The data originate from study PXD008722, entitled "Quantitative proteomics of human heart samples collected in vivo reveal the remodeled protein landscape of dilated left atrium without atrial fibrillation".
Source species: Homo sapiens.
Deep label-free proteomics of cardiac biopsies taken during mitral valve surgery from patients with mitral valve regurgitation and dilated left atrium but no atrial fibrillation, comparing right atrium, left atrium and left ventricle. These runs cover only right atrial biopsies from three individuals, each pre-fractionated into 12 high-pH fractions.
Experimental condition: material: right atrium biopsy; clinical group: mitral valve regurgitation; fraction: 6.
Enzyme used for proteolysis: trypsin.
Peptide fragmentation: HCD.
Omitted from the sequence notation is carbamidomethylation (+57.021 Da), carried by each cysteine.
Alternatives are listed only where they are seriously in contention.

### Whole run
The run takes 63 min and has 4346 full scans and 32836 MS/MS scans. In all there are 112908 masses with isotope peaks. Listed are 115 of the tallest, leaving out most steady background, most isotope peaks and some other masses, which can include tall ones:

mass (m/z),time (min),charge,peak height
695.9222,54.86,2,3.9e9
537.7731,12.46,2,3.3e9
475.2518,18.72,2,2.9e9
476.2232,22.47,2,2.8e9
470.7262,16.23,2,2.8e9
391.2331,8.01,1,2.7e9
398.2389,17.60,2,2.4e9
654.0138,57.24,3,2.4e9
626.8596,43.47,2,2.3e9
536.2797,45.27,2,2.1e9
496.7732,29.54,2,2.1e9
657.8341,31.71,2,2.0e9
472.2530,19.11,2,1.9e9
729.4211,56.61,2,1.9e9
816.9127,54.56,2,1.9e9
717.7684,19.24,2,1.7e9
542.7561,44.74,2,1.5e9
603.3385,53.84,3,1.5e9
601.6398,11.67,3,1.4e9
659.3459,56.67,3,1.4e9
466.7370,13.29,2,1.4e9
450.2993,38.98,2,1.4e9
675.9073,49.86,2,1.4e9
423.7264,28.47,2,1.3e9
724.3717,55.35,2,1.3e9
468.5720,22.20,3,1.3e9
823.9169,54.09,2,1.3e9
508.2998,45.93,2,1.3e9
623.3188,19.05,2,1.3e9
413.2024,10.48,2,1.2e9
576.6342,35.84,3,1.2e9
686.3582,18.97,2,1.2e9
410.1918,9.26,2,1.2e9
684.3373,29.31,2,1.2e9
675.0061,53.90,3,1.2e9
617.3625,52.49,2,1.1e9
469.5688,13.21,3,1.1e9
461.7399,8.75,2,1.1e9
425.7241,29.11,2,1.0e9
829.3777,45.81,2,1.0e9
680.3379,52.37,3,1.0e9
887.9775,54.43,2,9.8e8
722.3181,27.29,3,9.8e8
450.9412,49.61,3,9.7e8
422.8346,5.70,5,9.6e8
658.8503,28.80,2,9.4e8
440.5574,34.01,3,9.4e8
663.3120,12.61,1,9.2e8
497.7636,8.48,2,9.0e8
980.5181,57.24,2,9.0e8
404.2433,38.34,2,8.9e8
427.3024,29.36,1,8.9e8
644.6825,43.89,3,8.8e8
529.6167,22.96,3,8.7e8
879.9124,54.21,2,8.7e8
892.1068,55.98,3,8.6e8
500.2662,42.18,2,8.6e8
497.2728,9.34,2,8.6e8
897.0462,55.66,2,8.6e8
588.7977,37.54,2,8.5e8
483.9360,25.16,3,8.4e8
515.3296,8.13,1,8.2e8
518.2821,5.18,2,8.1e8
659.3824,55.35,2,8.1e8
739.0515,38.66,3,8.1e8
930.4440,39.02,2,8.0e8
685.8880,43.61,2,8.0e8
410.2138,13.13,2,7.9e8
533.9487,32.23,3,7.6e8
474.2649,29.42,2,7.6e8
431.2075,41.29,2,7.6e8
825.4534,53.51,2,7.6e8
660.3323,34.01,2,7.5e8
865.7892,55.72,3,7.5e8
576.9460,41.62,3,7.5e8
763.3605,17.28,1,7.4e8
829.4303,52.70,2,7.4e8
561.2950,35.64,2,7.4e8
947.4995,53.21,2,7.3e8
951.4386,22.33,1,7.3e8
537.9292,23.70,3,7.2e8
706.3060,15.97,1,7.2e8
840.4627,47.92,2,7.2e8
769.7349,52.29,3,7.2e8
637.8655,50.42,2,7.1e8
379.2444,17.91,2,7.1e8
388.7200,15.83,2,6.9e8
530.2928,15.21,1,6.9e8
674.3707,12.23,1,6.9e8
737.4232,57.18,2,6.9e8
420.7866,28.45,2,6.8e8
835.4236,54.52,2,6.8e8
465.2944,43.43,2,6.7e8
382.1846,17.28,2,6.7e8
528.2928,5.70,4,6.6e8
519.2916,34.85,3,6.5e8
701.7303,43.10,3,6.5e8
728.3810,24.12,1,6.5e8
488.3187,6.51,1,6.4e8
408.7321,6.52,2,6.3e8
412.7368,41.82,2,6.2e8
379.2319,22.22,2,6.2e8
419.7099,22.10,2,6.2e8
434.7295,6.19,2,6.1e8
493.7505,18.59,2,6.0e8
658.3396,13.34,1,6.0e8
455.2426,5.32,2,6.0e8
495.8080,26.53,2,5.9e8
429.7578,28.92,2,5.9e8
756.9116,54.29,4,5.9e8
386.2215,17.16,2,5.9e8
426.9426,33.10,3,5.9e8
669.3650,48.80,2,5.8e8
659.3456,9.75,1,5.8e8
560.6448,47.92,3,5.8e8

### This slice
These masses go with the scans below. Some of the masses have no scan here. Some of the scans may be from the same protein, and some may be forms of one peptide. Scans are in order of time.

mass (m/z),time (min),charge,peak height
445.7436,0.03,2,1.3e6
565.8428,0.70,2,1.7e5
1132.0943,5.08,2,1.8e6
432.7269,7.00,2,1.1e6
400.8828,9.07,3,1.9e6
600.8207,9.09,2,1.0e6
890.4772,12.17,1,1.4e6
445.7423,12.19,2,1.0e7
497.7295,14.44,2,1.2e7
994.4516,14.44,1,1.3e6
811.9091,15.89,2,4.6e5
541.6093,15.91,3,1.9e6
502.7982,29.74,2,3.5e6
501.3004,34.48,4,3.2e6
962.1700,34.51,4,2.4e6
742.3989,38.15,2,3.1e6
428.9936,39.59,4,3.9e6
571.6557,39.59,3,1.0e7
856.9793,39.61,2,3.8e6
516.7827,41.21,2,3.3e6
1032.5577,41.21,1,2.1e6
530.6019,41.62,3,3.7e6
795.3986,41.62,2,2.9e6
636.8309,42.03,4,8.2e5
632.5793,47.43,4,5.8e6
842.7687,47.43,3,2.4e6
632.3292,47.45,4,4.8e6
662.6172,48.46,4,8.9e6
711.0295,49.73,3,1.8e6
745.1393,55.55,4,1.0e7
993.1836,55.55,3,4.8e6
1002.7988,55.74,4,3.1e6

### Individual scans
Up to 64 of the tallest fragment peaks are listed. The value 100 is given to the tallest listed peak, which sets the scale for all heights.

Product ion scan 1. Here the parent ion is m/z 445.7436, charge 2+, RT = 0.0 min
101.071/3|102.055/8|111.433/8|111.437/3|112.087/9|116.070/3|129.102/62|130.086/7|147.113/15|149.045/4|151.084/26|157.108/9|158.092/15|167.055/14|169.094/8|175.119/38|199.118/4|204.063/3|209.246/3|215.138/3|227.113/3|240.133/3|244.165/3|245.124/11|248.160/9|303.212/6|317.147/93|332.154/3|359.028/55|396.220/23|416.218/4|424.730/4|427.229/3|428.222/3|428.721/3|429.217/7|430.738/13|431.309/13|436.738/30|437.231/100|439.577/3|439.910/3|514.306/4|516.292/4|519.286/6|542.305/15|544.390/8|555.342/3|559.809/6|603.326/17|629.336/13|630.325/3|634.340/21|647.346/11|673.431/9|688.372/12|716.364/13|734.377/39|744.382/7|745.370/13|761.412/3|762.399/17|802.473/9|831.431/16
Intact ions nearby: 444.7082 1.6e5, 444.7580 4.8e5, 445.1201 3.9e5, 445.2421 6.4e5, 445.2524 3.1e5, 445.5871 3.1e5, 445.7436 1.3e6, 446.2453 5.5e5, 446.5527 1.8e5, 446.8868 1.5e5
Peptide: RSQGLSSR
Match probability: 0.99
Protein: GRAM domain-containing protein 4 (GRAMD4, Q6IC98)
Peaks accounted for: 175.119: y1, 519.286: y5, 647.346: y6, 734.377: y7, 429.217: b4, 542.305: b5, 629.336: b6, 716.364: b7, 157.108: y1-H2O, 158.092: y1-NH3, 245.124: y2-NH3, 332.154: y3-NH3, 630.325: y6-NH3, 227.113: b2-NH3, 514.306: a5, 688.372: a7, 436.738: p-H2O++, 437.231: p-NH3++, 101.071: Imm-Q, 112.087: Imm-R-NH3

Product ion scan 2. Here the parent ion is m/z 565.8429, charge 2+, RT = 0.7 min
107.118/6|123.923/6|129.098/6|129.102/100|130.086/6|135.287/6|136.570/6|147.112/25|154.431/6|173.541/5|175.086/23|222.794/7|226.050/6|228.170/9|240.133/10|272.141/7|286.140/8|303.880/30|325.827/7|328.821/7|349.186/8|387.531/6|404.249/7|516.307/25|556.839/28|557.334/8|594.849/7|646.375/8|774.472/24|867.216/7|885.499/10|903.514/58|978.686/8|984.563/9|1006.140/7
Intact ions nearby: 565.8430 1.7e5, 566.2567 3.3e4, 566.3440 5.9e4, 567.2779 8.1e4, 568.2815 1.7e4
Peptide: KVSGIKEEIK
Match probability: 0.60
Protein: Reticulon-4 (RTN4, Q9NQC3), if the peptide is right
Peaks accounted for: 147.112: y1, 646.375: y5, 903.514: y8, 228.170: b2, 984.563: b9, 129.102: y1-H2O, 130.086: y1-NH3, 885.499: y8-H2O, 556.839: p-H2O++, 557.334: p-NH3++

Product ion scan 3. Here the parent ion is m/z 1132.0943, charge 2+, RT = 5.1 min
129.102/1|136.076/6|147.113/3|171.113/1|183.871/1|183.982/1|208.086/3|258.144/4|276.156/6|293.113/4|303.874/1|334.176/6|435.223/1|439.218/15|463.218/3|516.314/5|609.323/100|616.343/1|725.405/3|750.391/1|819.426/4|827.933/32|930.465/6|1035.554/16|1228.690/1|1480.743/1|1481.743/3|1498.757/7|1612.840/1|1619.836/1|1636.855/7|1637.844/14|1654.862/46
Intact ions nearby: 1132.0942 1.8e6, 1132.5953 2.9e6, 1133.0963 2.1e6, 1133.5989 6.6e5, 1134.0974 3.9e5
Peptide: not identified

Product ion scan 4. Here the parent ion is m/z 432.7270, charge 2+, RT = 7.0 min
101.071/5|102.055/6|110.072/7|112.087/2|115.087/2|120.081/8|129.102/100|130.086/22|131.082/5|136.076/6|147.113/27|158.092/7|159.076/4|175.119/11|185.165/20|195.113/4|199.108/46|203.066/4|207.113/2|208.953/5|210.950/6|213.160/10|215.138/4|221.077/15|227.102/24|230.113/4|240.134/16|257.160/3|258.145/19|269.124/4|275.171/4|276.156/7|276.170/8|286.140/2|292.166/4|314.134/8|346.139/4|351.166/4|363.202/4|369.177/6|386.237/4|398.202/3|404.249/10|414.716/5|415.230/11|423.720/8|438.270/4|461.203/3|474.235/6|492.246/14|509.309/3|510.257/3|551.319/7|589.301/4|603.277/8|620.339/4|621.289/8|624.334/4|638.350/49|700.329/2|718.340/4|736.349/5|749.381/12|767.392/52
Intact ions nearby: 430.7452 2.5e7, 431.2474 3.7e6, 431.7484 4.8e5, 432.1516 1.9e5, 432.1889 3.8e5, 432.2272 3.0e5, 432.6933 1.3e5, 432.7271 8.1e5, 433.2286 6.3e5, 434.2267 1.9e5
Peptide: PESFKEK
Match probability: 0.99
Protein: HIG1 domain family member 2A, mitochondrial (HIGD2A, Q9BW72)
Peaks accounted for: 147.113: y1, 276.156: y2, 404.249: y3, 551.319: y4, 638.350: y5, 767.392: y6, 227.102: b2, 314.134: b3, 461.203: b4, 589.301: b5, 718.340: b6, 129.102: y1-H2O, 130.086: y1-NH3, 258.145: y2-H2O, 386.237: y3-H2O, 620.339: y5-H2O, 749.381: y6-H2O, 700.329: b6-H2O, 199.108: a2, 286.140: a3, 423.720: p-H2O++, 276.170: internal-FK, 363.202: internal-SFK, 492.246: internal-ESFK, 102.055: Imm-E, 120.081: Imm-F

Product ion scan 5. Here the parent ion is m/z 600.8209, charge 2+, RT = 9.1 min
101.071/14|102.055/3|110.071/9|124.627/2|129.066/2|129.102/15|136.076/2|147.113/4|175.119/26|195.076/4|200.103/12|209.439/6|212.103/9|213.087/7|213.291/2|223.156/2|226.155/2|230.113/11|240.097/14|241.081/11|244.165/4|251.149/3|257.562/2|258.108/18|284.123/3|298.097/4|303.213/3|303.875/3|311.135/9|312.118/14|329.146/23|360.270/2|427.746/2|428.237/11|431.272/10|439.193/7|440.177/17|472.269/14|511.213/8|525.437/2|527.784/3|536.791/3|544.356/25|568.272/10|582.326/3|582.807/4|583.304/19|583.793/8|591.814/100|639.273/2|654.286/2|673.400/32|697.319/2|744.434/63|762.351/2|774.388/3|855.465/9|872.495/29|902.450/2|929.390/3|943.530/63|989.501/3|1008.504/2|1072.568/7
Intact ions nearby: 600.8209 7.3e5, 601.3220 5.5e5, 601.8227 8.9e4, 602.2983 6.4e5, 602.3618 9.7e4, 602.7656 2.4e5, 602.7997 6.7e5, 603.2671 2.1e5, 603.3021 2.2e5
Peptide: QEAQAELQKR
Match probability: 0.99
Protein: Protein diaphanous homolog 2 (DIAPH2, O60879)
Peaks accounted for: 175.119: y1, 303.213: y2, 431.272: y3, 544.356: y4, 673.400: y5, 744.434: y6, 872.495: y7, 943.530: y8, 472.269: y8++, 1072.568: y9, 536.791: y9++, 258.108: b2, 329.146: b3, 855.465: y7-NH3, 427.746: y7-H2O++, 428.237: y7-NH3++, 527.784: y9-H2O++, 240.097: b2-H2O, 241.081: b2-NH3, 311.135: b3-H2O, 312.118: b3-NH3, 439.193: b4-H2O, 440.177: b4-NH3, 511.213: b5-NH3, 639.273: b6-H2O, 1008.504: b9-H2O, 101.071: a1, 230.113: a2, 591.814: p-H2O++, 200.103: internal-AQ, 102.055: Imm-E

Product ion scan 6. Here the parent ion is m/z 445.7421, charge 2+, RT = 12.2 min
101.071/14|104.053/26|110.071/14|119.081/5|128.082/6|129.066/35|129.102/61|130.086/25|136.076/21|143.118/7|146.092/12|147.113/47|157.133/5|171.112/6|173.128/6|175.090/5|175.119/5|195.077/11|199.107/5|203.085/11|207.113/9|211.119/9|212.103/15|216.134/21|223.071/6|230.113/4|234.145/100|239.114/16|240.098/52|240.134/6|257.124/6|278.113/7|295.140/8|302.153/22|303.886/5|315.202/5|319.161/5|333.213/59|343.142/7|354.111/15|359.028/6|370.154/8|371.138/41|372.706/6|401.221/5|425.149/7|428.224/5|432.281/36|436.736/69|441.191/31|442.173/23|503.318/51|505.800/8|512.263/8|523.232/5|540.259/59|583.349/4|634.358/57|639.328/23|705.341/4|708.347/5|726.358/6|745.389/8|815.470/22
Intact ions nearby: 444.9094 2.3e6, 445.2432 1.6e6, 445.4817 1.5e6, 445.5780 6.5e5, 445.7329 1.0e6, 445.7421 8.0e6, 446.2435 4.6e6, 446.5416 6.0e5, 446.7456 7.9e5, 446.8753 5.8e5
Peptide: QQMAVVSK
Match probability: 0.99
Protein: Aminomethyltransferase, mitochondrial (AMT, P48728)
Peaks accounted for: 147.113: y1, 234.145: y2, 333.213: y3, 432.281: y4, 503.318: y5, 634.358: y6, 257.124: b2, 129.102: y1-H2O, 130.086: y1-NH3, 216.134: y2-H2O, 315.202: y3-H2O, 745.389: y7-NH3, 372.706: y7-H2O++, 239.114: b2-H2O, 240.098: b2-NH3, 370.154: b3-H2O, 371.138: b3-NH3, 441.191: b4-H2O, 442.173: b4-NH3, 540.259: b5-H2O, 639.328: b6-H2O, 726.358: b7-H2O, 101.071: a1, 436.736: p-H2O++, 143.118: internal-AV-CO, 171.112: internal-AV, 175.090: internal-MA-CO, 203.085: internal-MA, 302.153: internal-MAV, 401.221: internal-MAVV, 104.053: Imm-M

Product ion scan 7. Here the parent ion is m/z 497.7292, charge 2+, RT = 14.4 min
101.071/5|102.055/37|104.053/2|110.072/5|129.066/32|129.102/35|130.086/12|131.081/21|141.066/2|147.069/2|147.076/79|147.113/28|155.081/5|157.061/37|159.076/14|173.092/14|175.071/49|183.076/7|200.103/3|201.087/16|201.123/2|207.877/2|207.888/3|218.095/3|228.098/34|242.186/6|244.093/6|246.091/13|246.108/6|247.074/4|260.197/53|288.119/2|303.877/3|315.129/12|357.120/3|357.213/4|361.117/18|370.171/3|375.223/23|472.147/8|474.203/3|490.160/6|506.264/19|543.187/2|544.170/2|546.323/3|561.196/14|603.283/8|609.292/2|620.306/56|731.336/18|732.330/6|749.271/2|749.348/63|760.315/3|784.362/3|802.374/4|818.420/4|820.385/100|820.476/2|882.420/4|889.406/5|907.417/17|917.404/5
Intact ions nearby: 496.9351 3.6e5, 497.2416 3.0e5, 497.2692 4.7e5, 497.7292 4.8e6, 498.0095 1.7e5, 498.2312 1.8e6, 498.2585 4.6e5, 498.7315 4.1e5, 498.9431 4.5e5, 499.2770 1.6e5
Peptide: SSAENMDLK
Match probability: 0.99
Protein: Reticulon-4 (RTN4, Q9NQC3)
Peaks accounted for: 147.113: y1, 260.197: y2, 375.223: y3, 506.264: y4, 620.306: y5, 749.348: y6, 820.385: y7, 907.417: y8, 175.071: b2, 246.108: b3, 129.102: y1-H2O, 130.086: y1-NH3, 242.186: y2-H2O, 357.213: y3-H2O, 603.283: y5-NH3, 731.336: y6-H2O, 802.374: y7-H2O, 889.406: y8-H2O, 157.061: b2-H2O, 228.098: b3-H2O, 147.076: a2, 131.081: internal-SA-CO, 141.066: internal-SA-H2O, 159.076: internal-SA, 173.092: internal-AE-CO, 183.076: internal-AE-H2O, 201.087: internal-AE, 218.095: internal-NM-CO, 244.093: internal-EN, 246.091: internal-NM, 247.074: internal-MD, 288.119: internal-SAE, 315.129: internal-AEN, 361.117: internal-NMD, 474.203: internal-NMDL, 490.160: internal-ENMD, 102.055: Imm-E, 104.053: Imm-M

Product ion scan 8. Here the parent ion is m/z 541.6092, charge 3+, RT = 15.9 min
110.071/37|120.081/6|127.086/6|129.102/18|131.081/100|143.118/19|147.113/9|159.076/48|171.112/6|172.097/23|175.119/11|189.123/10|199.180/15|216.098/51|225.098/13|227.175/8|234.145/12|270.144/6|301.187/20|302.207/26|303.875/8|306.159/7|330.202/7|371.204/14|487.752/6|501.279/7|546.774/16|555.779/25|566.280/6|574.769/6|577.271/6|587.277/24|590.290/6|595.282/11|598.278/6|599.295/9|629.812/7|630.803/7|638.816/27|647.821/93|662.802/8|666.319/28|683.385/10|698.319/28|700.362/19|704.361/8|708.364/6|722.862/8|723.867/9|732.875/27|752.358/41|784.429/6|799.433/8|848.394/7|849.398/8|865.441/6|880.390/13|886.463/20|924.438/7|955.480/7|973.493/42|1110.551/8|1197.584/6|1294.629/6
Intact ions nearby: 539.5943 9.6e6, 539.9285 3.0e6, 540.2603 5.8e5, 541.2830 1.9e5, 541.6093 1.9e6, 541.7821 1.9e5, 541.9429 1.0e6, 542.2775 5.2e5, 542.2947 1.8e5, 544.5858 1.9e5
Peptide: SAGLPSHSSVISQ(deam)HSK
Match probability: 0.98
Protein: Alpha-ketoglutarate dehydrogenase component 4 (KGD4, P82909)
Peaks accounted for: 147.113: y1, 234.145: y2, 371.204: y3, 587.277: y5, 700.362: y6, 799.433: y7, 886.463: y8, 973.493: y9, 1110.551: y10, 555.779: y10++, 1197.584: y11, 599.295: y11++, 1294.629: y12, 647.821: y12++, 704.361: y13++, 732.875: y14++, 159.076: b2, 216.098: b3, 129.102: y1-H2O, 955.480: y9-H2O, 546.774: y10-H2O++, 590.290: y11-H2O++, 638.816: y12-H2O++, 723.867: y14-H2O++, 131.081: a2, 143.118: internal-GL-CO, 171.112: internal-GL, 225.098: internal-SH, 595.282: internal-PSHSSV, 110.071: Imm-H

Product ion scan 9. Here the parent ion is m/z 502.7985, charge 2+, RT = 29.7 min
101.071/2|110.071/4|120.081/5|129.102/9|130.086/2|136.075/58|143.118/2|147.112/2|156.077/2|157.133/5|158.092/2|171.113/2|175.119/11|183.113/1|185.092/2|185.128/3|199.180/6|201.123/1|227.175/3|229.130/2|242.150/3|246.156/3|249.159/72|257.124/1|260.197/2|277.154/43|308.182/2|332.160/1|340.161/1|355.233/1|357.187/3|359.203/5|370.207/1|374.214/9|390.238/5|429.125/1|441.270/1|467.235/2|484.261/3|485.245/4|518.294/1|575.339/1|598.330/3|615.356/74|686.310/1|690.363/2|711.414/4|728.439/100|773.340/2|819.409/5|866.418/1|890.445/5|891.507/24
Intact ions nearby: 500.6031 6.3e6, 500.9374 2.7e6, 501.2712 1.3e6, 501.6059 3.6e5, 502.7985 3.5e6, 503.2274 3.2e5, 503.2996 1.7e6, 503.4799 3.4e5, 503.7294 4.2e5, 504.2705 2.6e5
Peptide: LYILQQAR
Match probability: 0.99
Protein: Utrophin (UTRN, P46939)
Peaks accounted for: 175.119: y1, 246.156: y2, 374.214: y3, 615.356: y5, 308.182: y5++, 728.439: y6, 891.507: y7, 277.154: b2, 390.238: b3, 158.092: y1-NH3, 229.130: y2-NH3, 357.187: y3-NH3, 484.261: y4-H2O, 485.245: y4-NH3, 598.330: y5-NH3, 711.414: y6-NH3, 249.159: a2, 199.180: internal-IL-CO, 227.175: internal-IL, 242.150: internal-LQ, 257.124: internal-QQ, 355.233: internal-ILQ, 370.207: internal-LQQ, 518.294: internal-YILQ, 101.071: Imm-Q, 136.075: Imm-Y

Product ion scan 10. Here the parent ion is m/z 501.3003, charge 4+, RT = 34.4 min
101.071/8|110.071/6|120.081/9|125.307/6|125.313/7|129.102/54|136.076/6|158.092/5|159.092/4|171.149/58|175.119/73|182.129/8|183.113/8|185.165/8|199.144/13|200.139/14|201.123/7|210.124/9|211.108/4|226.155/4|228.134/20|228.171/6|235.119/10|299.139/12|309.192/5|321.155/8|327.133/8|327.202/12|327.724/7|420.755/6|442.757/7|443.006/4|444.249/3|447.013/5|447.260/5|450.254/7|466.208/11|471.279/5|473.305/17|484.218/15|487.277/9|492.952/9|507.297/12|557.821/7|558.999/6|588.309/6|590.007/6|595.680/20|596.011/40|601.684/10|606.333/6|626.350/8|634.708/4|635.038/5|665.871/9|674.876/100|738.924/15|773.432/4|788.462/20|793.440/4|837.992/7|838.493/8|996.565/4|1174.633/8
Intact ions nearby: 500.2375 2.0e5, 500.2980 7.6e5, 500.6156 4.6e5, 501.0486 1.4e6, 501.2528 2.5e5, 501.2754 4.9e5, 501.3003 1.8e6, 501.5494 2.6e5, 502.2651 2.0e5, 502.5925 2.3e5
Peptide: VVQVVKPHTPLIRFPDR at M+1
Match probability: 0.99
Protein: Alpha-ketoglutarate dehydrogenase component 4 (KGD4, P82909)
Peaks accounted for: 175.119: y1, 507.297: y8++, 557.821: y9++, 626.350: y10++, 674.876: y11++, 450.254: y11+++, 738.924: y12++, 492.952: y12+++, 788.462: y13++, 837.992: y14++, 558.999: y14+++, 601.684: y15+++, 634.708: y16+++, 199.144: b2, 327.202: b3, 158.092: y1-NH3, 996.565: y8-NH3, 665.871: y11-H2O++, 309.192: b3-H2O, 171.149: a2, 200.139: internal-VQ-CO, 226.155: internal-KP, 228.134: internal-VQ, 228.171: internal-VK, 235.119: internal-PH, 101.071: Imm-Q, 110.071: Imm-H, 120.081: Imm-F, 635.038: y16+++ isotope, 838.493: y14++ isotope

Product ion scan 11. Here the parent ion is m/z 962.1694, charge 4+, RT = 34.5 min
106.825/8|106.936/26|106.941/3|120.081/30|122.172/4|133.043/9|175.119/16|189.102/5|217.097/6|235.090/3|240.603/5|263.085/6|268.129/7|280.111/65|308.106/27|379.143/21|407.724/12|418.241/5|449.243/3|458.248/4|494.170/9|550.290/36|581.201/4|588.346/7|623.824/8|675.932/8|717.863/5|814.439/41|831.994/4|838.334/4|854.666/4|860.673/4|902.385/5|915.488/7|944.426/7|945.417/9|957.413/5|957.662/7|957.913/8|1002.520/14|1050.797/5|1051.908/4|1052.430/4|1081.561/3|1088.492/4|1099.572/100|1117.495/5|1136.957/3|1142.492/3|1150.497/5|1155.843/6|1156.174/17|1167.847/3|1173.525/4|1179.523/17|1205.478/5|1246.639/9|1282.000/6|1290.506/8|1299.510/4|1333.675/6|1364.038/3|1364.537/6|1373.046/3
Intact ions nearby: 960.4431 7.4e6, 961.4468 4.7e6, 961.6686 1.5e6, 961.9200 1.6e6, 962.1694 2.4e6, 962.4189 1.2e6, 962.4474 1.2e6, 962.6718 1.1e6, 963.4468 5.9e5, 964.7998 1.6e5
Peptide: CFADSLEQTNHEKDSESSNDDTSFPSTPEGIKDR at M+2
Match probability: 0.99
Protein: Reticulon-4 (RTN4, Q9NQC3)
Peaks accounted for: 175.119: y1, 418.241: y3, 588.346: y5, 814.439: y7, 407.724: y7++, 915.488: y8, 458.248: y8++, 1002.520: y9, 1099.572: y10, 550.290: y10++, 1246.639: y11, 623.824: y11++, 1333.675: y12, 717.863: y13++, 1142.492: y21++, 1050.797: y28+++, 1088.492: y29+++, 1117.495: y30+++, 1155.843: y31+++, 1179.523: y32+++, 308.106: b2, 379.143: b3, 494.170: b4, 581.201: b5, 1052.430: b9, 1205.478: b21++, 1299.510: b23++, 1373.046: b24++, 449.243: y8-H2O++, 1081.561: y10-H2O, 1290.506: b23-H2O++, 1364.038: b24-H2O++, 1364.537: b24-NH3++, 133.043: a1, 280.111: a2, 957.413: p-NH3++++, 120.081: Imm-F, 957.662: p-NH3++++ isotope, 957.913: p-NH3++++ 2nd isotope, 1156.174: y31+++ isotope

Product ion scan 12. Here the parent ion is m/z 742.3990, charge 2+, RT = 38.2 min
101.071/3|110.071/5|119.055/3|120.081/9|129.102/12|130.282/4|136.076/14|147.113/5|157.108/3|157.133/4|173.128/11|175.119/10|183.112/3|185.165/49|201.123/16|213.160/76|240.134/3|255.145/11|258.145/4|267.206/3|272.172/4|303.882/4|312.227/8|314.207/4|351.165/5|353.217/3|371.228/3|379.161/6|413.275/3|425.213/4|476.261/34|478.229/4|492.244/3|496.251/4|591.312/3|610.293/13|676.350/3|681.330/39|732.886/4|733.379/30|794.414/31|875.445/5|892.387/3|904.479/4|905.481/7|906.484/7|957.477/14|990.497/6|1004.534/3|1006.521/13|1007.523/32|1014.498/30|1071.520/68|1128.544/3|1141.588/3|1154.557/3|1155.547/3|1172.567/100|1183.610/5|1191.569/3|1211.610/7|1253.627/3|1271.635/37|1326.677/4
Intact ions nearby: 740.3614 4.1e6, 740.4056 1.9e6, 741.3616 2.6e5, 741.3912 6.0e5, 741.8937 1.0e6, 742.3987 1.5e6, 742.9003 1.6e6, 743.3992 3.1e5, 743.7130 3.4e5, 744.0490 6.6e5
Peptide: VLVTGGYIANAYSR
Match probability: 0.99
Protein: Kelch-like protein 31 (KLHL31, Q9H511)
Peaks accounted for: 175.119: y1, 425.213: y3, 496.251: y4, 610.293: y5, 681.330: y6, 794.414: y7, 957.477: y8, 1014.498: y9, 1071.520: y10, 1172.567: y11, 1271.635: y12, 213.160: b2, 312.227: b3, 413.275: b4, 157.108: y1-H2O, 1154.557: y11-H2O, 1155.547: y11-NH3, 1253.627: y12-H2O, 185.165: a2, 173.128: internal-VT-CO, 183.112: internal-VT-H2O, 201.123: internal-VT, 240.134: internal-VTG-H2O, 258.145: internal-VTG, 314.207: internal-LVT, 371.228: internal-LVTG, 379.161: internal-TGGY, 136.076: Imm-Y

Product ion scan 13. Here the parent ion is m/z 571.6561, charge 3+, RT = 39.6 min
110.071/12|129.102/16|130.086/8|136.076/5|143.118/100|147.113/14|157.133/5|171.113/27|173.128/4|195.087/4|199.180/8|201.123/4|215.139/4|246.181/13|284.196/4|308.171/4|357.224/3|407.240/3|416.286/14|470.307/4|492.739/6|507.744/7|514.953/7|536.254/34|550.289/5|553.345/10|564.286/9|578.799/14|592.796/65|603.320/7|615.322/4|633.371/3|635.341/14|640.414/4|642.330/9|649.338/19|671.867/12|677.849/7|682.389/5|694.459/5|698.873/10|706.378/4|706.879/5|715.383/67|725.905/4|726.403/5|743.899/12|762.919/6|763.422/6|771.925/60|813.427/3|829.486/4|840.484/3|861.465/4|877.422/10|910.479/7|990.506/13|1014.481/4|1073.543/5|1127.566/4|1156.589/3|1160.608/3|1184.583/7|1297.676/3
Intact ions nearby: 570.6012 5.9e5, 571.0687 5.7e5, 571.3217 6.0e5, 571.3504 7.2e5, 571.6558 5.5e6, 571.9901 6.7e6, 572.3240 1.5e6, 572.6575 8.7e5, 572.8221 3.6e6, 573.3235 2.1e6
Peptide: GLLSIRYPMEHGIVK
Match probability: 0.99
Protein: Alpha-centractin (ACTR1A, P61163)
Peaks accounted for: 147.113: y1, 246.181: y2, 416.286: y4, 553.345: y5, 682.389: y6, 813.427: y7, 910.479: y8, 1073.543: y9, 615.322: y10++, 671.867: y11++, 715.383: y12++, 771.925: y13++, 514.953: y13+++, 171.113: b2, 284.196: b3, 640.414: b6, 1160.608: b10, 1297.676: b11, 649.338: b11++, 677.849: b12++, 129.102: y1-H2O, 130.086: y1-NH3, 706.378: y12-H2O++, 762.919: y13-H2O++, 143.118: a2, 173.128: internal-LS-CO, 195.087: internal-HG, 201.123: internal-LS, 308.171: internal-HGI, 357.224: internal-SIR, 407.240: internal-HGIV, 470.307: internal-LSIR, 110.071: Imm-H, 136.076: Imm-Y, 706.879: y12-H2O++ isotope, 763.422: y13-H2O++ isotope

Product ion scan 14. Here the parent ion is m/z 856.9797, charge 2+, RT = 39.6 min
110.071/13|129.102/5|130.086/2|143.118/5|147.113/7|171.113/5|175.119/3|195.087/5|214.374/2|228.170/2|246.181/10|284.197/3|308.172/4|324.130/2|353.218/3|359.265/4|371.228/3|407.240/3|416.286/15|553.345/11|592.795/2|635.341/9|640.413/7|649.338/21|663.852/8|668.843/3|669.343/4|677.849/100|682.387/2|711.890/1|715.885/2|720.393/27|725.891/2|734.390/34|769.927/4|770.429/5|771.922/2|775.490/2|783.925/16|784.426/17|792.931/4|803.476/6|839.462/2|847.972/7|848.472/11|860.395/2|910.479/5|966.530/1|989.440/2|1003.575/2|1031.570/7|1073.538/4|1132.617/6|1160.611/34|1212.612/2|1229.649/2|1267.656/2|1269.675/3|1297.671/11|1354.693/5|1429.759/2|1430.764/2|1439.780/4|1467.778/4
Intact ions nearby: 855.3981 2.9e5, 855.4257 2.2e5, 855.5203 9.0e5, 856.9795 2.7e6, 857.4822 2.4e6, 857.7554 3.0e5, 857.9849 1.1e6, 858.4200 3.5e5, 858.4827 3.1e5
The same neutral mass as scan 13, at another charge and at about the same time. The peaks in common include that scan's y1, y2, y4, y5, y6, y8, y9 and y13++.
Peptide: GLLSIRYPMEHGIVK
Match probability: 0.99
Protein: Alpha-centractin (ACTR1A, P61163)
Peaks accounted for: 147.113: y1, 246.181: y2, 359.265: y3, 416.286: y4, 553.345: y5, 682.387: y6, 910.479: y8, 1073.538: y9, 1229.649: y10, 1429.759: y12, 771.922: y13++, 171.113: b2, 284.197: b3, 371.228: b4, 640.413: b6, 803.476: b7, 1031.570: b9, 1160.611: b10, 1297.671: b11, 649.338: b11++, 1354.693: b12, 677.849: b12++, 1467.778: b13, 734.390: b13++, 783.925: b14++, 129.102: y1-H2O, 130.086: y1-NH3, 228.170: y2-H2O, 1212.612: y10-NH3, 353.218: b4-H2O, 668.843: b12-H2O++, 143.118: a2, 1003.575: a9, 1132.617: a10, 1269.675: a11, 1439.780: a13, 847.972: p-H2O++, 848.472: p-NH3++, 195.087: internal-HG, 308.172: internal-HGI, 324.130: internal-EHG, 407.240: internal-HGIV, 110.071: Imm-H, 669.343: b12-H2O++ isotope, 784.426: b14++ isotope, 1430.764: y12 isotope

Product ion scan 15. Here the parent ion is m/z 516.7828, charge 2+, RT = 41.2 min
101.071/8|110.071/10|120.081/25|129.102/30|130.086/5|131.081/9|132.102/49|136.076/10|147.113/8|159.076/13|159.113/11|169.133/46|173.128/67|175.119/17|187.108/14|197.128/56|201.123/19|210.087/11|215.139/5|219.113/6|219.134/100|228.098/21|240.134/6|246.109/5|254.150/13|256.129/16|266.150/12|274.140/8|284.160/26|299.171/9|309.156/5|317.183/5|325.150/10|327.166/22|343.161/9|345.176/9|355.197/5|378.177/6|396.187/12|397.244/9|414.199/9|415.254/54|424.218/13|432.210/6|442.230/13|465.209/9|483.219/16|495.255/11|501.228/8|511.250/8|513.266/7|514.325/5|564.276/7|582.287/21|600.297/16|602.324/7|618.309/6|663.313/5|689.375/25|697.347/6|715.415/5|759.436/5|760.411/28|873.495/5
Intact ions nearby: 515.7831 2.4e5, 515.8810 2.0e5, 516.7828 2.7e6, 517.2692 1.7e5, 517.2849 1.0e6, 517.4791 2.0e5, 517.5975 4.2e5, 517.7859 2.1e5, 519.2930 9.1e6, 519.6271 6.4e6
Peptide: ASSVSSVPVSI
Match probability: 0.99
Protein: Kelch-like protein 31 (KLHL31, Q9H511)
Peaks accounted for: 132.102: y1, 219.134: y2, 415.254: y4, 514.325: y5, 159.076: b2, 246.109: b3, 345.176: b4, 432.210: b5, 618.309: b7, 201.123: y2-H2O, 397.244: y4-H2O, 228.098: b3-H2O, 327.166: b4-H2O, 414.199: b5-H2O, 501.228: b6-H2O, 600.297: b7-H2O, 697.347: b8-H2O, 131.081: a2, 317.183: a4, 256.129: internal-SSV-H2O, 266.150: internal-SVP-H2O, 274.140: internal-SSV, 284.160: internal-SVP

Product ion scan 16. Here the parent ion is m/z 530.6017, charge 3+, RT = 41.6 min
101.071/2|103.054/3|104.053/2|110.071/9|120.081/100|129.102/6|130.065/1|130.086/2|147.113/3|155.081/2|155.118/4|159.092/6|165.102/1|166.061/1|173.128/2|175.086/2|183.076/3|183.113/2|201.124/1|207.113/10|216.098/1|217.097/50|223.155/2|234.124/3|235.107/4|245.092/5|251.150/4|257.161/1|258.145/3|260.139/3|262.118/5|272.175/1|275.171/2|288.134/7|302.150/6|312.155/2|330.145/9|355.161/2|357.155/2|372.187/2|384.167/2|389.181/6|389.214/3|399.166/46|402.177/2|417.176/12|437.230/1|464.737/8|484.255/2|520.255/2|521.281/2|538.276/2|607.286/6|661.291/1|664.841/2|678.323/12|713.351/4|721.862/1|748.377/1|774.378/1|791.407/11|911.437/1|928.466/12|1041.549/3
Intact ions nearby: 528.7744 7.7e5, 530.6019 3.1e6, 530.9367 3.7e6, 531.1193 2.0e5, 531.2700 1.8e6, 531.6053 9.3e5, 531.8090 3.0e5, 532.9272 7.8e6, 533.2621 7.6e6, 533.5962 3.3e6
Peptide: FNTWIHLASMNQK
Match probability: 0.99
Protein: Kelch-like protein 31 (KLHL31, Q9H511)
Peaks accounted for: 147.113: y1, 275.171: y2, 389.214: y3, 520.255: y4, 607.286: y5, 678.323: y6, 791.407: y7, 928.466: y8, 464.737: y8++, 1041.549: y9, 521.281: y9++, 664.841: y11++, 721.862: y12++, 262.118: b2, 129.102: y1-H2O, 130.086: y1-NH3, 257.161: y2-H2O, 258.145: y2-NH3, 372.187: y3-NH3, 661.291: y6-NH3, 774.378: y7-NH3, 911.437: y8-NH3, 245.092: b2-NH3, 234.124: a2, 216.098: internal-NT, 223.155: internal-IH-CO, 251.150: internal-IH, 260.139: internal-TW-CO, 288.134: internal-TW, 384.167: internal-NTW-H2O, 402.177: internal-NTW, 437.230: internal-WIH, 538.276: internal-TWIH, 101.071: Imm-Q, 104.053: Imm-M, 110.071: Imm-H, 120.081: Imm-F, 159.092: Imm-W

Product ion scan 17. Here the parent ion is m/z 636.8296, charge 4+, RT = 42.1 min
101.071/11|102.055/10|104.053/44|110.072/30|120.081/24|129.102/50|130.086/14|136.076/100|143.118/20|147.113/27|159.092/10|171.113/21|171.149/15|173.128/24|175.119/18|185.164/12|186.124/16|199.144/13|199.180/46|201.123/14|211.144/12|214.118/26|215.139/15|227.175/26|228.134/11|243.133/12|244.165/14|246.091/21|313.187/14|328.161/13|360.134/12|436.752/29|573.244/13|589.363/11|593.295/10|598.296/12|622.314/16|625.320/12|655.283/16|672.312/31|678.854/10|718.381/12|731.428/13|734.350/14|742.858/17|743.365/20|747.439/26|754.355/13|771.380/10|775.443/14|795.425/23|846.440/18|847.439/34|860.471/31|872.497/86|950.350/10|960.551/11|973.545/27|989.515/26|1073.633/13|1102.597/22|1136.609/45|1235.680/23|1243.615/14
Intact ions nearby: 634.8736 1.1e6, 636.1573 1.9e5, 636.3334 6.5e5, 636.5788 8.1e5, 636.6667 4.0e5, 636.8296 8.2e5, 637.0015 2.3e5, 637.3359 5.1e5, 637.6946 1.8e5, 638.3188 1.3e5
Peptide: LLVDAM(ox)NYHLLPYHQNTLQSR at M+2
Match probability: 0.85
Protein: Kelch-like protein 31 (KLHL31, Q9H511)
Peaks accounted for: 175.119: y1, 718.381: y6, 846.440: y7, 1243.615: y10, 622.314: y10++, 678.854: y11++, 227.175: b2, 1235.680: b11-CH4SO, 199.180: a2, 101.071: Imm-Q, 104.053: Imm-M, 110.072: Imm-H, 136.076: Imm-Y, 847.439: y7 isotope

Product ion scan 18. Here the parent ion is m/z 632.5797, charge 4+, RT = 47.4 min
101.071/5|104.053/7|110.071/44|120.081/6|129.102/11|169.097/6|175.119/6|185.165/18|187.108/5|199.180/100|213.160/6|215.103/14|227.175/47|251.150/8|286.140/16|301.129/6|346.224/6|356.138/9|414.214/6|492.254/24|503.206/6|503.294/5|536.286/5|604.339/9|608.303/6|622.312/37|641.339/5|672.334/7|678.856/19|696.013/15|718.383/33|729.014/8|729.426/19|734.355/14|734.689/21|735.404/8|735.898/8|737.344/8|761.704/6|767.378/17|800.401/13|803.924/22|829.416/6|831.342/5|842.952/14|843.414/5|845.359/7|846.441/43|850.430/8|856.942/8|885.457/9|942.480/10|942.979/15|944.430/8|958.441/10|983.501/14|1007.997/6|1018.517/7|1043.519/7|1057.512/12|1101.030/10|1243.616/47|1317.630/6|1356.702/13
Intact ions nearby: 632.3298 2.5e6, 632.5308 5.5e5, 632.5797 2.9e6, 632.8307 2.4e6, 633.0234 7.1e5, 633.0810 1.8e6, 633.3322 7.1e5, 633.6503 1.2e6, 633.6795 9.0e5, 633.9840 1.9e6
Peptide: LLVDAMNYHLLPYHQNTLQSR at M+1
Match probability: 0.99
Protein: Kelch-like protein 31 (KLHL31, Q9H511)
Peaks accounted for: 175.119: y1, 503.294: y4, 604.339: y5, 718.383: y6, 846.441: y7, 983.501: y8, 492.254: y8++, 1243.616: y10, 622.312: y10++, 1356.702: y11, 678.856: y11++, 803.924: y13++, 536.286: y13+++, 885.457: y14++, 942.480: y15++, 1007.997: y16++, 672.334: y16+++, 1043.519: y17++, 696.013: y17+++, 1101.030: y18++, 734.355: y18+++, 767.378: y19+++, 227.175: b2, 1057.512: b9, 829.416: y7-NH3, 199.180: a2, 185.165: internal-LV-CO, 187.108: internal-VD-CO, 213.160: internal-LV, 215.103: internal-VD, 251.150: internal-HL, 286.140: internal-VDA, 301.129: internal-YH, 414.214: internal-YHL, 101.071: Imm-Q, 104.053: Imm-M, 110.071: Imm-H, 734.689: y18+++ isotope, 942.979: y15++ isotope

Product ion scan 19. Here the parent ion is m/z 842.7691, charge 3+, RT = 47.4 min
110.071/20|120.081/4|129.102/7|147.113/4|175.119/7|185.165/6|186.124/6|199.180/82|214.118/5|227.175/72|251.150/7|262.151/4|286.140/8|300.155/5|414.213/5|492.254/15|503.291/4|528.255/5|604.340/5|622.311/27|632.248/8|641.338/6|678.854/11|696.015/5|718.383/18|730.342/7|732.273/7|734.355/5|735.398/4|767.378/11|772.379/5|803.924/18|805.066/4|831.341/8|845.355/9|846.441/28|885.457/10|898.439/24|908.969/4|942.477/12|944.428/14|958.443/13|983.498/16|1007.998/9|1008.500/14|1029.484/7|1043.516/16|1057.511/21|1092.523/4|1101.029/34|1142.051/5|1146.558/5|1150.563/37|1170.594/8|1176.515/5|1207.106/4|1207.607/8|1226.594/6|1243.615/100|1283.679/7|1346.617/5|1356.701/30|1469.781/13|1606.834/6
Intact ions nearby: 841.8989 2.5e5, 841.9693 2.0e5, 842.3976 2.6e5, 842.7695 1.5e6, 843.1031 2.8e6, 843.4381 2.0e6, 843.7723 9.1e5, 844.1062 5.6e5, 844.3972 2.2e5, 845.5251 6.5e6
Peptide: LLVDAMNYHLLPYHQNTLQSR
Match probability: 0.99
Protein: Kelch-like protein 31 (KLHL31, Q9H511)
Peaks accounted for: 175.119: y1, 262.151: y2, 503.291: y4, 604.340: y5, 718.383: y6, 846.441: y7, 983.498: y8, 492.254: y8++, 1146.558: y9, 1243.615: y10, 622.311: y10++, 1356.701: y11, 678.854: y11++, 1469.781: y12, 735.398: y12++, 1606.834: y13, 803.924: y13++, 885.457: y14++, 942.477: y15++, 1007.998: y16++, 1043.516: y17++, 1101.029: y18++, 734.355: y18+++, 1150.563: y19++, 767.378: y19+++, 1207.106: y20++, 227.175: b2, 1057.511: b9, 1170.594: b10, 1283.679: b11, 1226.594: y10-NH3, 1092.523: y18-NH3++, 1142.051: y19-NH3++, 199.180: a2, 251.150: internal-HL, 286.140: internal-VDA, 414.213: internal-YHL, 528.255: internal-NYHL, 110.071: Imm-H, 1008.500: y16++ isotope, 1207.607: y20++ isotope
Probable co-eluting peptide: LILGLM(ox)MPPAHYDAK [z=2] - 147.113: y1, 898.439: y8, 1029.484: y9, 1176.515: y10, 1346.617: y12

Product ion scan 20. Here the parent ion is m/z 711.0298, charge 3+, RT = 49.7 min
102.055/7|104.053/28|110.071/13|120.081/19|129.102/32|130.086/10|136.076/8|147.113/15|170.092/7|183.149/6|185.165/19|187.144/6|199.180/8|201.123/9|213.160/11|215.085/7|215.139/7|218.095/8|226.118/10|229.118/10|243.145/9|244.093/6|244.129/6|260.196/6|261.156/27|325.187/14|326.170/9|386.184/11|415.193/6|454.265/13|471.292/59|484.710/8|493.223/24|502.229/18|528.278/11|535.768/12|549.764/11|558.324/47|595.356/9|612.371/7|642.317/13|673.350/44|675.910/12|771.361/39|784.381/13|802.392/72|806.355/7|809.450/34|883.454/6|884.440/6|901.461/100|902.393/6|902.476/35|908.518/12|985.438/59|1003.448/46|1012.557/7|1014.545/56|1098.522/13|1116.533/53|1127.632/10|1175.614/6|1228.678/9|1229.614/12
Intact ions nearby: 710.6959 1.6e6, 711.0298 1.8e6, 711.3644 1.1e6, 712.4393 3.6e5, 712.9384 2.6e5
Peptide: NKGDINEMTIIVEDSPLNK at M+1
Match probability: 0.99
Protein: Kelch-like protein 31 (KLHL31, Q9H511)
Peaks accounted for: 147.113: y1, 261.156: y2, 471.292: y4, 558.324: y5, 673.350: y6, 802.392: y7, 901.461: y8, 1014.545: y9, 1127.632: y10, 1228.678: y11, 243.145: b2, 415.193: b4, 528.278: b5, 642.317: b6, 771.361: b7, 386.184: b7++, 1003.448: b9, 502.229: b9++, 1116.533: b10, 1229.614: b11, 129.102: y1-H2O, 130.086: y1-NH3, 244.129: y2-NH3, 454.265: y4-NH3, 784.381: y7-H2O, 883.454: y8-H2O, 884.440: y8-NH3, 226.118: b2-NH3, 985.438: b9-H2O, 493.223: b9-H2O++, 1098.522: b10-H2O, 549.764: b10-H2O++, 185.165: internal-IV-CO, 187.144: internal-TI-CO, 201.123: internal-DI-CO, 213.160: internal-IV, 215.139: internal-TI, 229.118: internal-DI, 244.093: internal-NE, 325.187: internal-PLN, 102.055: Imm-E, 104.053: Imm-M

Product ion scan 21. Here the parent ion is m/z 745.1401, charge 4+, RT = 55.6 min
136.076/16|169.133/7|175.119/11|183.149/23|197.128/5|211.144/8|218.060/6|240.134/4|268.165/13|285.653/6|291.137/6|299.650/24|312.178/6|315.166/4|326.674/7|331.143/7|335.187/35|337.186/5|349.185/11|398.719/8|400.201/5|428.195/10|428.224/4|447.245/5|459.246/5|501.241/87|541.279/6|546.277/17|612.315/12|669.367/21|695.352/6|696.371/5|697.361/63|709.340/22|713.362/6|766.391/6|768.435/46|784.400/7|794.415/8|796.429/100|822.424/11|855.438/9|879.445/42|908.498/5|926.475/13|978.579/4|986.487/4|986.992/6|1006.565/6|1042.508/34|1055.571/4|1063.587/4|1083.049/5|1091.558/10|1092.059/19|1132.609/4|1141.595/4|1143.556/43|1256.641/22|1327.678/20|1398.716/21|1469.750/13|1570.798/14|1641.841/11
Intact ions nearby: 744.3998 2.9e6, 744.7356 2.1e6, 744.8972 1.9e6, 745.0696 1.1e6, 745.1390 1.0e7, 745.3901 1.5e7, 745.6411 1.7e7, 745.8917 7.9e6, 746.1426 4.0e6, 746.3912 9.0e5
Peptide: TRENPVVPIGCLATAAALTYGLYSFHR
Match probability: 0.99
Protein: HIG1 domain family member 2A, mitochondrial (HIGD2A, Q9BW72)
Peaks accounted for: 175.119: y1, 312.178: y2, 459.246: y3, 546.277: y4, 709.340: y5, 822.424: y6, 879.445: y7, 1042.508: y8, 1143.556: y9, 1256.641: y10, 1327.678: y11, 1398.716: y12, 1469.750: y13, 1570.798: y14, 1641.841: y15, 986.487: y18++, 1091.558: y20++, 501.241: b4, 299.650: b5++, 697.361: b6, 349.185: b6++, 796.429: b7, 398.719: b7++, 447.245: b8++, 1006.565: b9, 1063.587: b10, 612.315: b11++, 1083.049: y20-NH3++, 291.137: b5-NH3++, 669.367: a6, 768.435: a7, 169.133: internal-PV-CO, 183.149: internal-PI-CO, 197.128: internal-PV, 211.144: internal-PI, 218.060: internal-GC, 268.165: internal-PIG, 315.166: internal-ATAA, 331.143: internal-IGC, 428.195: internal-PIGC, 541.279: internal-PIGCL, 136.076: Imm-Y, 986.992: y18++ isotope, 1092.059: y20++ isotope

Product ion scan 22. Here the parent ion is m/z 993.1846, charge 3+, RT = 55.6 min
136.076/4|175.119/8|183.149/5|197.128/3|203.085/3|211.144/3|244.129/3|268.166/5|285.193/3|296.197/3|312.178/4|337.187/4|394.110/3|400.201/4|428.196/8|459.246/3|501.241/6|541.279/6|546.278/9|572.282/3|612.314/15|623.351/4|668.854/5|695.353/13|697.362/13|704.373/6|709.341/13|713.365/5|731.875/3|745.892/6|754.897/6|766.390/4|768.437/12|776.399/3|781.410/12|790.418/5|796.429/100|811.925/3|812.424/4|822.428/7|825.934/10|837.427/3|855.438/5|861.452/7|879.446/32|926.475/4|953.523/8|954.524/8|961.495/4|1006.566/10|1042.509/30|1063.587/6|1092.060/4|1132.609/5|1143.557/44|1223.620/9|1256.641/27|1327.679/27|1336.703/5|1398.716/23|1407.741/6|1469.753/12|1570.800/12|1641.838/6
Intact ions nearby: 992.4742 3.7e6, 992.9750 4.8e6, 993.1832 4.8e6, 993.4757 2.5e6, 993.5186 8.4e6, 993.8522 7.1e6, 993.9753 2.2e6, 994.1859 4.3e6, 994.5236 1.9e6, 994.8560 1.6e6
Same neutral mass as scan 21, at another charge and at about the same time. Shared peaks include scan 21's y8, y9, y10, y11, y12, y13, y14 and y15.
Peptide: TRENPVVPIGCLATAAALTYGLYSFHR
Match probability: 0.99
Protein: HIG1 domain family member 2A, mitochondrial (HIGD2A, Q9BW72)
Peaks accounted for: 175.119: y1, 312.178: y2, 459.246: y3, 546.278: y4, 709.341: y5, 822.428: y6, 879.446: y7, 1042.509: y8, 1143.557: y9, 572.282: y9++, 1256.641: y10, 1327.679: y11, 1398.716: y12, 1469.753: y13, 1570.800: y14, 1641.838: y15, 501.241: b4, 697.362: b6, 796.429: b7, 1006.566: b9, 1063.587: b10, 1223.620: b11, 612.314: b11++, 1336.703: b12, 668.854: b12++, 1407.741: b13, 704.373: b13++, 754.897: b14++, 790.418: b15++, 825.934: b16++, 861.452: b17++, 812.424: y15-H2O++, 745.892: b14-H2O++, 781.410: b15-H2O++, 768.437: a7, 183.149: internal-PI-CO, 197.128: internal-PV, 211.144: internal-PI, 244.129: internal-ATA, 268.166: internal-PIG, 296.197: internal-PVV, 428.196: internal-PIGC, 541.279: internal-PIGCL, 136.076: Imm-Y

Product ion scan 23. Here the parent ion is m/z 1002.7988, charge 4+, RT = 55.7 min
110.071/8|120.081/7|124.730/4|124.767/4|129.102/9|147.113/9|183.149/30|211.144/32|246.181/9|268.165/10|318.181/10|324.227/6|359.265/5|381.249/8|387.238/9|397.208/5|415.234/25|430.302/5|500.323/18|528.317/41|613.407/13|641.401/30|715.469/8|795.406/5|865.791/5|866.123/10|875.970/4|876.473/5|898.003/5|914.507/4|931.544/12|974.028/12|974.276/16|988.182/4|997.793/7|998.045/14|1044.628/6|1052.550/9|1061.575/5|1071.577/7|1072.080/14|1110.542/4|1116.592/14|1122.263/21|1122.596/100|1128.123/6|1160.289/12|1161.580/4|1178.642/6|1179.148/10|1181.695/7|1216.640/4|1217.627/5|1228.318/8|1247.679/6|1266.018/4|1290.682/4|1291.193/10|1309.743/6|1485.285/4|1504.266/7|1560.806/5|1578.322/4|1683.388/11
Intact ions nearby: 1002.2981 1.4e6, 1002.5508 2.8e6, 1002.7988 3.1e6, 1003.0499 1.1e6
Peptide: IPIGFIPLGETSSLSHTLFAESGNKVQHITDATLAIVK at M+3
Match probability: 0.98
Protein: Acylglycerol kinase, mitochondrial (AGK, Q53H12)
Peaks accounted for: 147.113: y1, 246.181: y2, 359.265: y3, 430.302: y4, 715.469: y7, 931.544: y9, 1044.628: y10, 1181.695: y11, 1309.743: y12, 898.003: y17++, 998.045: y19++, 1071.577: y20++, 1128.123: y21++, 1178.642: y22++, 1290.682: y24++, 1122.263: y32+++, 211.144: b2, 324.227: b3, 381.249: b4, 528.317: b5, 641.401: b6, 875.970: b17++, 129.102: y1-H2O, 183.149: a2, 500.323: a5, 613.407: a6, 997.793: p-NH3++++, 268.165: internal-PIG, 318.181: internal-IGF, 397.208: internal-PLGE, 415.234: internal-PIGF, 110.071: Imm-H, 120.081: Imm-F, 876.473: b17++ isotope, 1072.080: y20++ isotope, 1122.596: y32+++ isotope, 1179.148: y22++ isotope, 1291.193: y24++ isotope

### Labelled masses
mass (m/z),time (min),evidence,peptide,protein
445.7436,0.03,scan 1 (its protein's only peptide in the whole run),RSQGLSSR,GRAMD4 (rests on one peptide)
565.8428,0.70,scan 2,KVSGIKEEIK (uncertain),"RTN4, if the peptide is right"
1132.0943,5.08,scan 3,unlabelled,-
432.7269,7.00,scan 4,PESFKEK,HIGD2A
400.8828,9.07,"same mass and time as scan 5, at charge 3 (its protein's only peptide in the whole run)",QEAQAELQKR,DIAPH2 (rests on one peptide)
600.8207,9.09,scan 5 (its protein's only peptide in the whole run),QEAQAELQKR,DIAPH2 (rests on one peptide)
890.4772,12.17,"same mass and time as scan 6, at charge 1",QQMAVVSK,AMT
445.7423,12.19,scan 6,QQMAVVSK,AMT
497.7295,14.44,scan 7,SSAENMDLK,RTN4
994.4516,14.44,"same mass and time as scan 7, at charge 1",SSAENMDLK,RTN4
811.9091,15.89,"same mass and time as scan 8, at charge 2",SAGLPSHSSVISQ(deam)HSK,KGD4
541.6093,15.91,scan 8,SAGLPSHSSVISQ(deam)HSK,KGD4
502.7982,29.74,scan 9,LYILQQAR,UTRN
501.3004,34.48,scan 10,VVQVVKPHTPLIRFPDR at M+1,KGD4
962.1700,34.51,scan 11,CFADSLEQTNHEKDSESSNDDTSFPSTPEGIKDR at M+2,RTN4
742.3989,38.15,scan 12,VLVTGGYIANAYSR,KLHL31
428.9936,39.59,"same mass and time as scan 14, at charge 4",GLLSIRYPMEHGIVK,ACTR1A
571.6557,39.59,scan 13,GLLSIRYPMEHGIVK,ACTR1A
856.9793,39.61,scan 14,GLLSIRYPMEHGIVK,ACTR1A
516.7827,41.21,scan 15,ASSVSSVPVSI,KLHL31
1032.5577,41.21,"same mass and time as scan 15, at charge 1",ASSVSSVPVSI,KLHL31
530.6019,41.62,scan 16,FNTWIHLASMNQK,KLHL31
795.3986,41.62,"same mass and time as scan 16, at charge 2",FNTWIHLASMNQK,KLHL31
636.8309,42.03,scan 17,LLVDAM(ox)NYHLLPYHQNTLQSR at M+2,KLHL31
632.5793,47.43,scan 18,LLVDAMNYHLLPYHQNTLQSR at M+1,KLHL31
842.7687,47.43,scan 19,LLVDAMNYHLLPYHQNTLQSR,KLHL31
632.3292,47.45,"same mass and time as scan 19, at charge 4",LLVDAMNYHLLPYHQNTLQSR,KLHL31
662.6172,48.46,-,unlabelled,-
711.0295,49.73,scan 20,NKGDINEMTIIVEDSPLNK at M+1,KLHL31
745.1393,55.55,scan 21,TRENPVVPIGCLATAAALTYGLYSFHR,HIGD2A
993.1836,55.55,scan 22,TRENPVVPIGCLATAAALTYGLYSFHR,HIGD2A
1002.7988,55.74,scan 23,IPIGFIPLGETSSLSHTLFAESGNKVQHITDATLAIVK at M+3,AGK

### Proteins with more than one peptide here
- Scans 4, 21 and 22: 2 peptides of HIG1 domain family member 2A, mitochondrial (HIGD2A, Q9BW72). These scans cover residues 32-38 and 43-69 of its 106 residues.
- Scans 7 and 11: 2 peptides of Reticulon-4 (RTN4, Q9NQC3). These scans cover residues 202-210 and 424-457 of its 1192 residues. Scan 2 may belong here too.
- Scans 8 and 10: 2 peptides of Alpha-ketoglutarate dehydrogenase component 4 (KGD4, P82909). These scans cover residues 12-28 and 42-57 of its 103 residues.
- Scans 12, 15, 16, 17, 18, 19 and 20: 5 peptides of Kelch-like protein 31 (KLHL31, Q9H511). These scans cover residues 11-29, 287-307, 396-408, 468-481 and 624-634 of its 634 residues.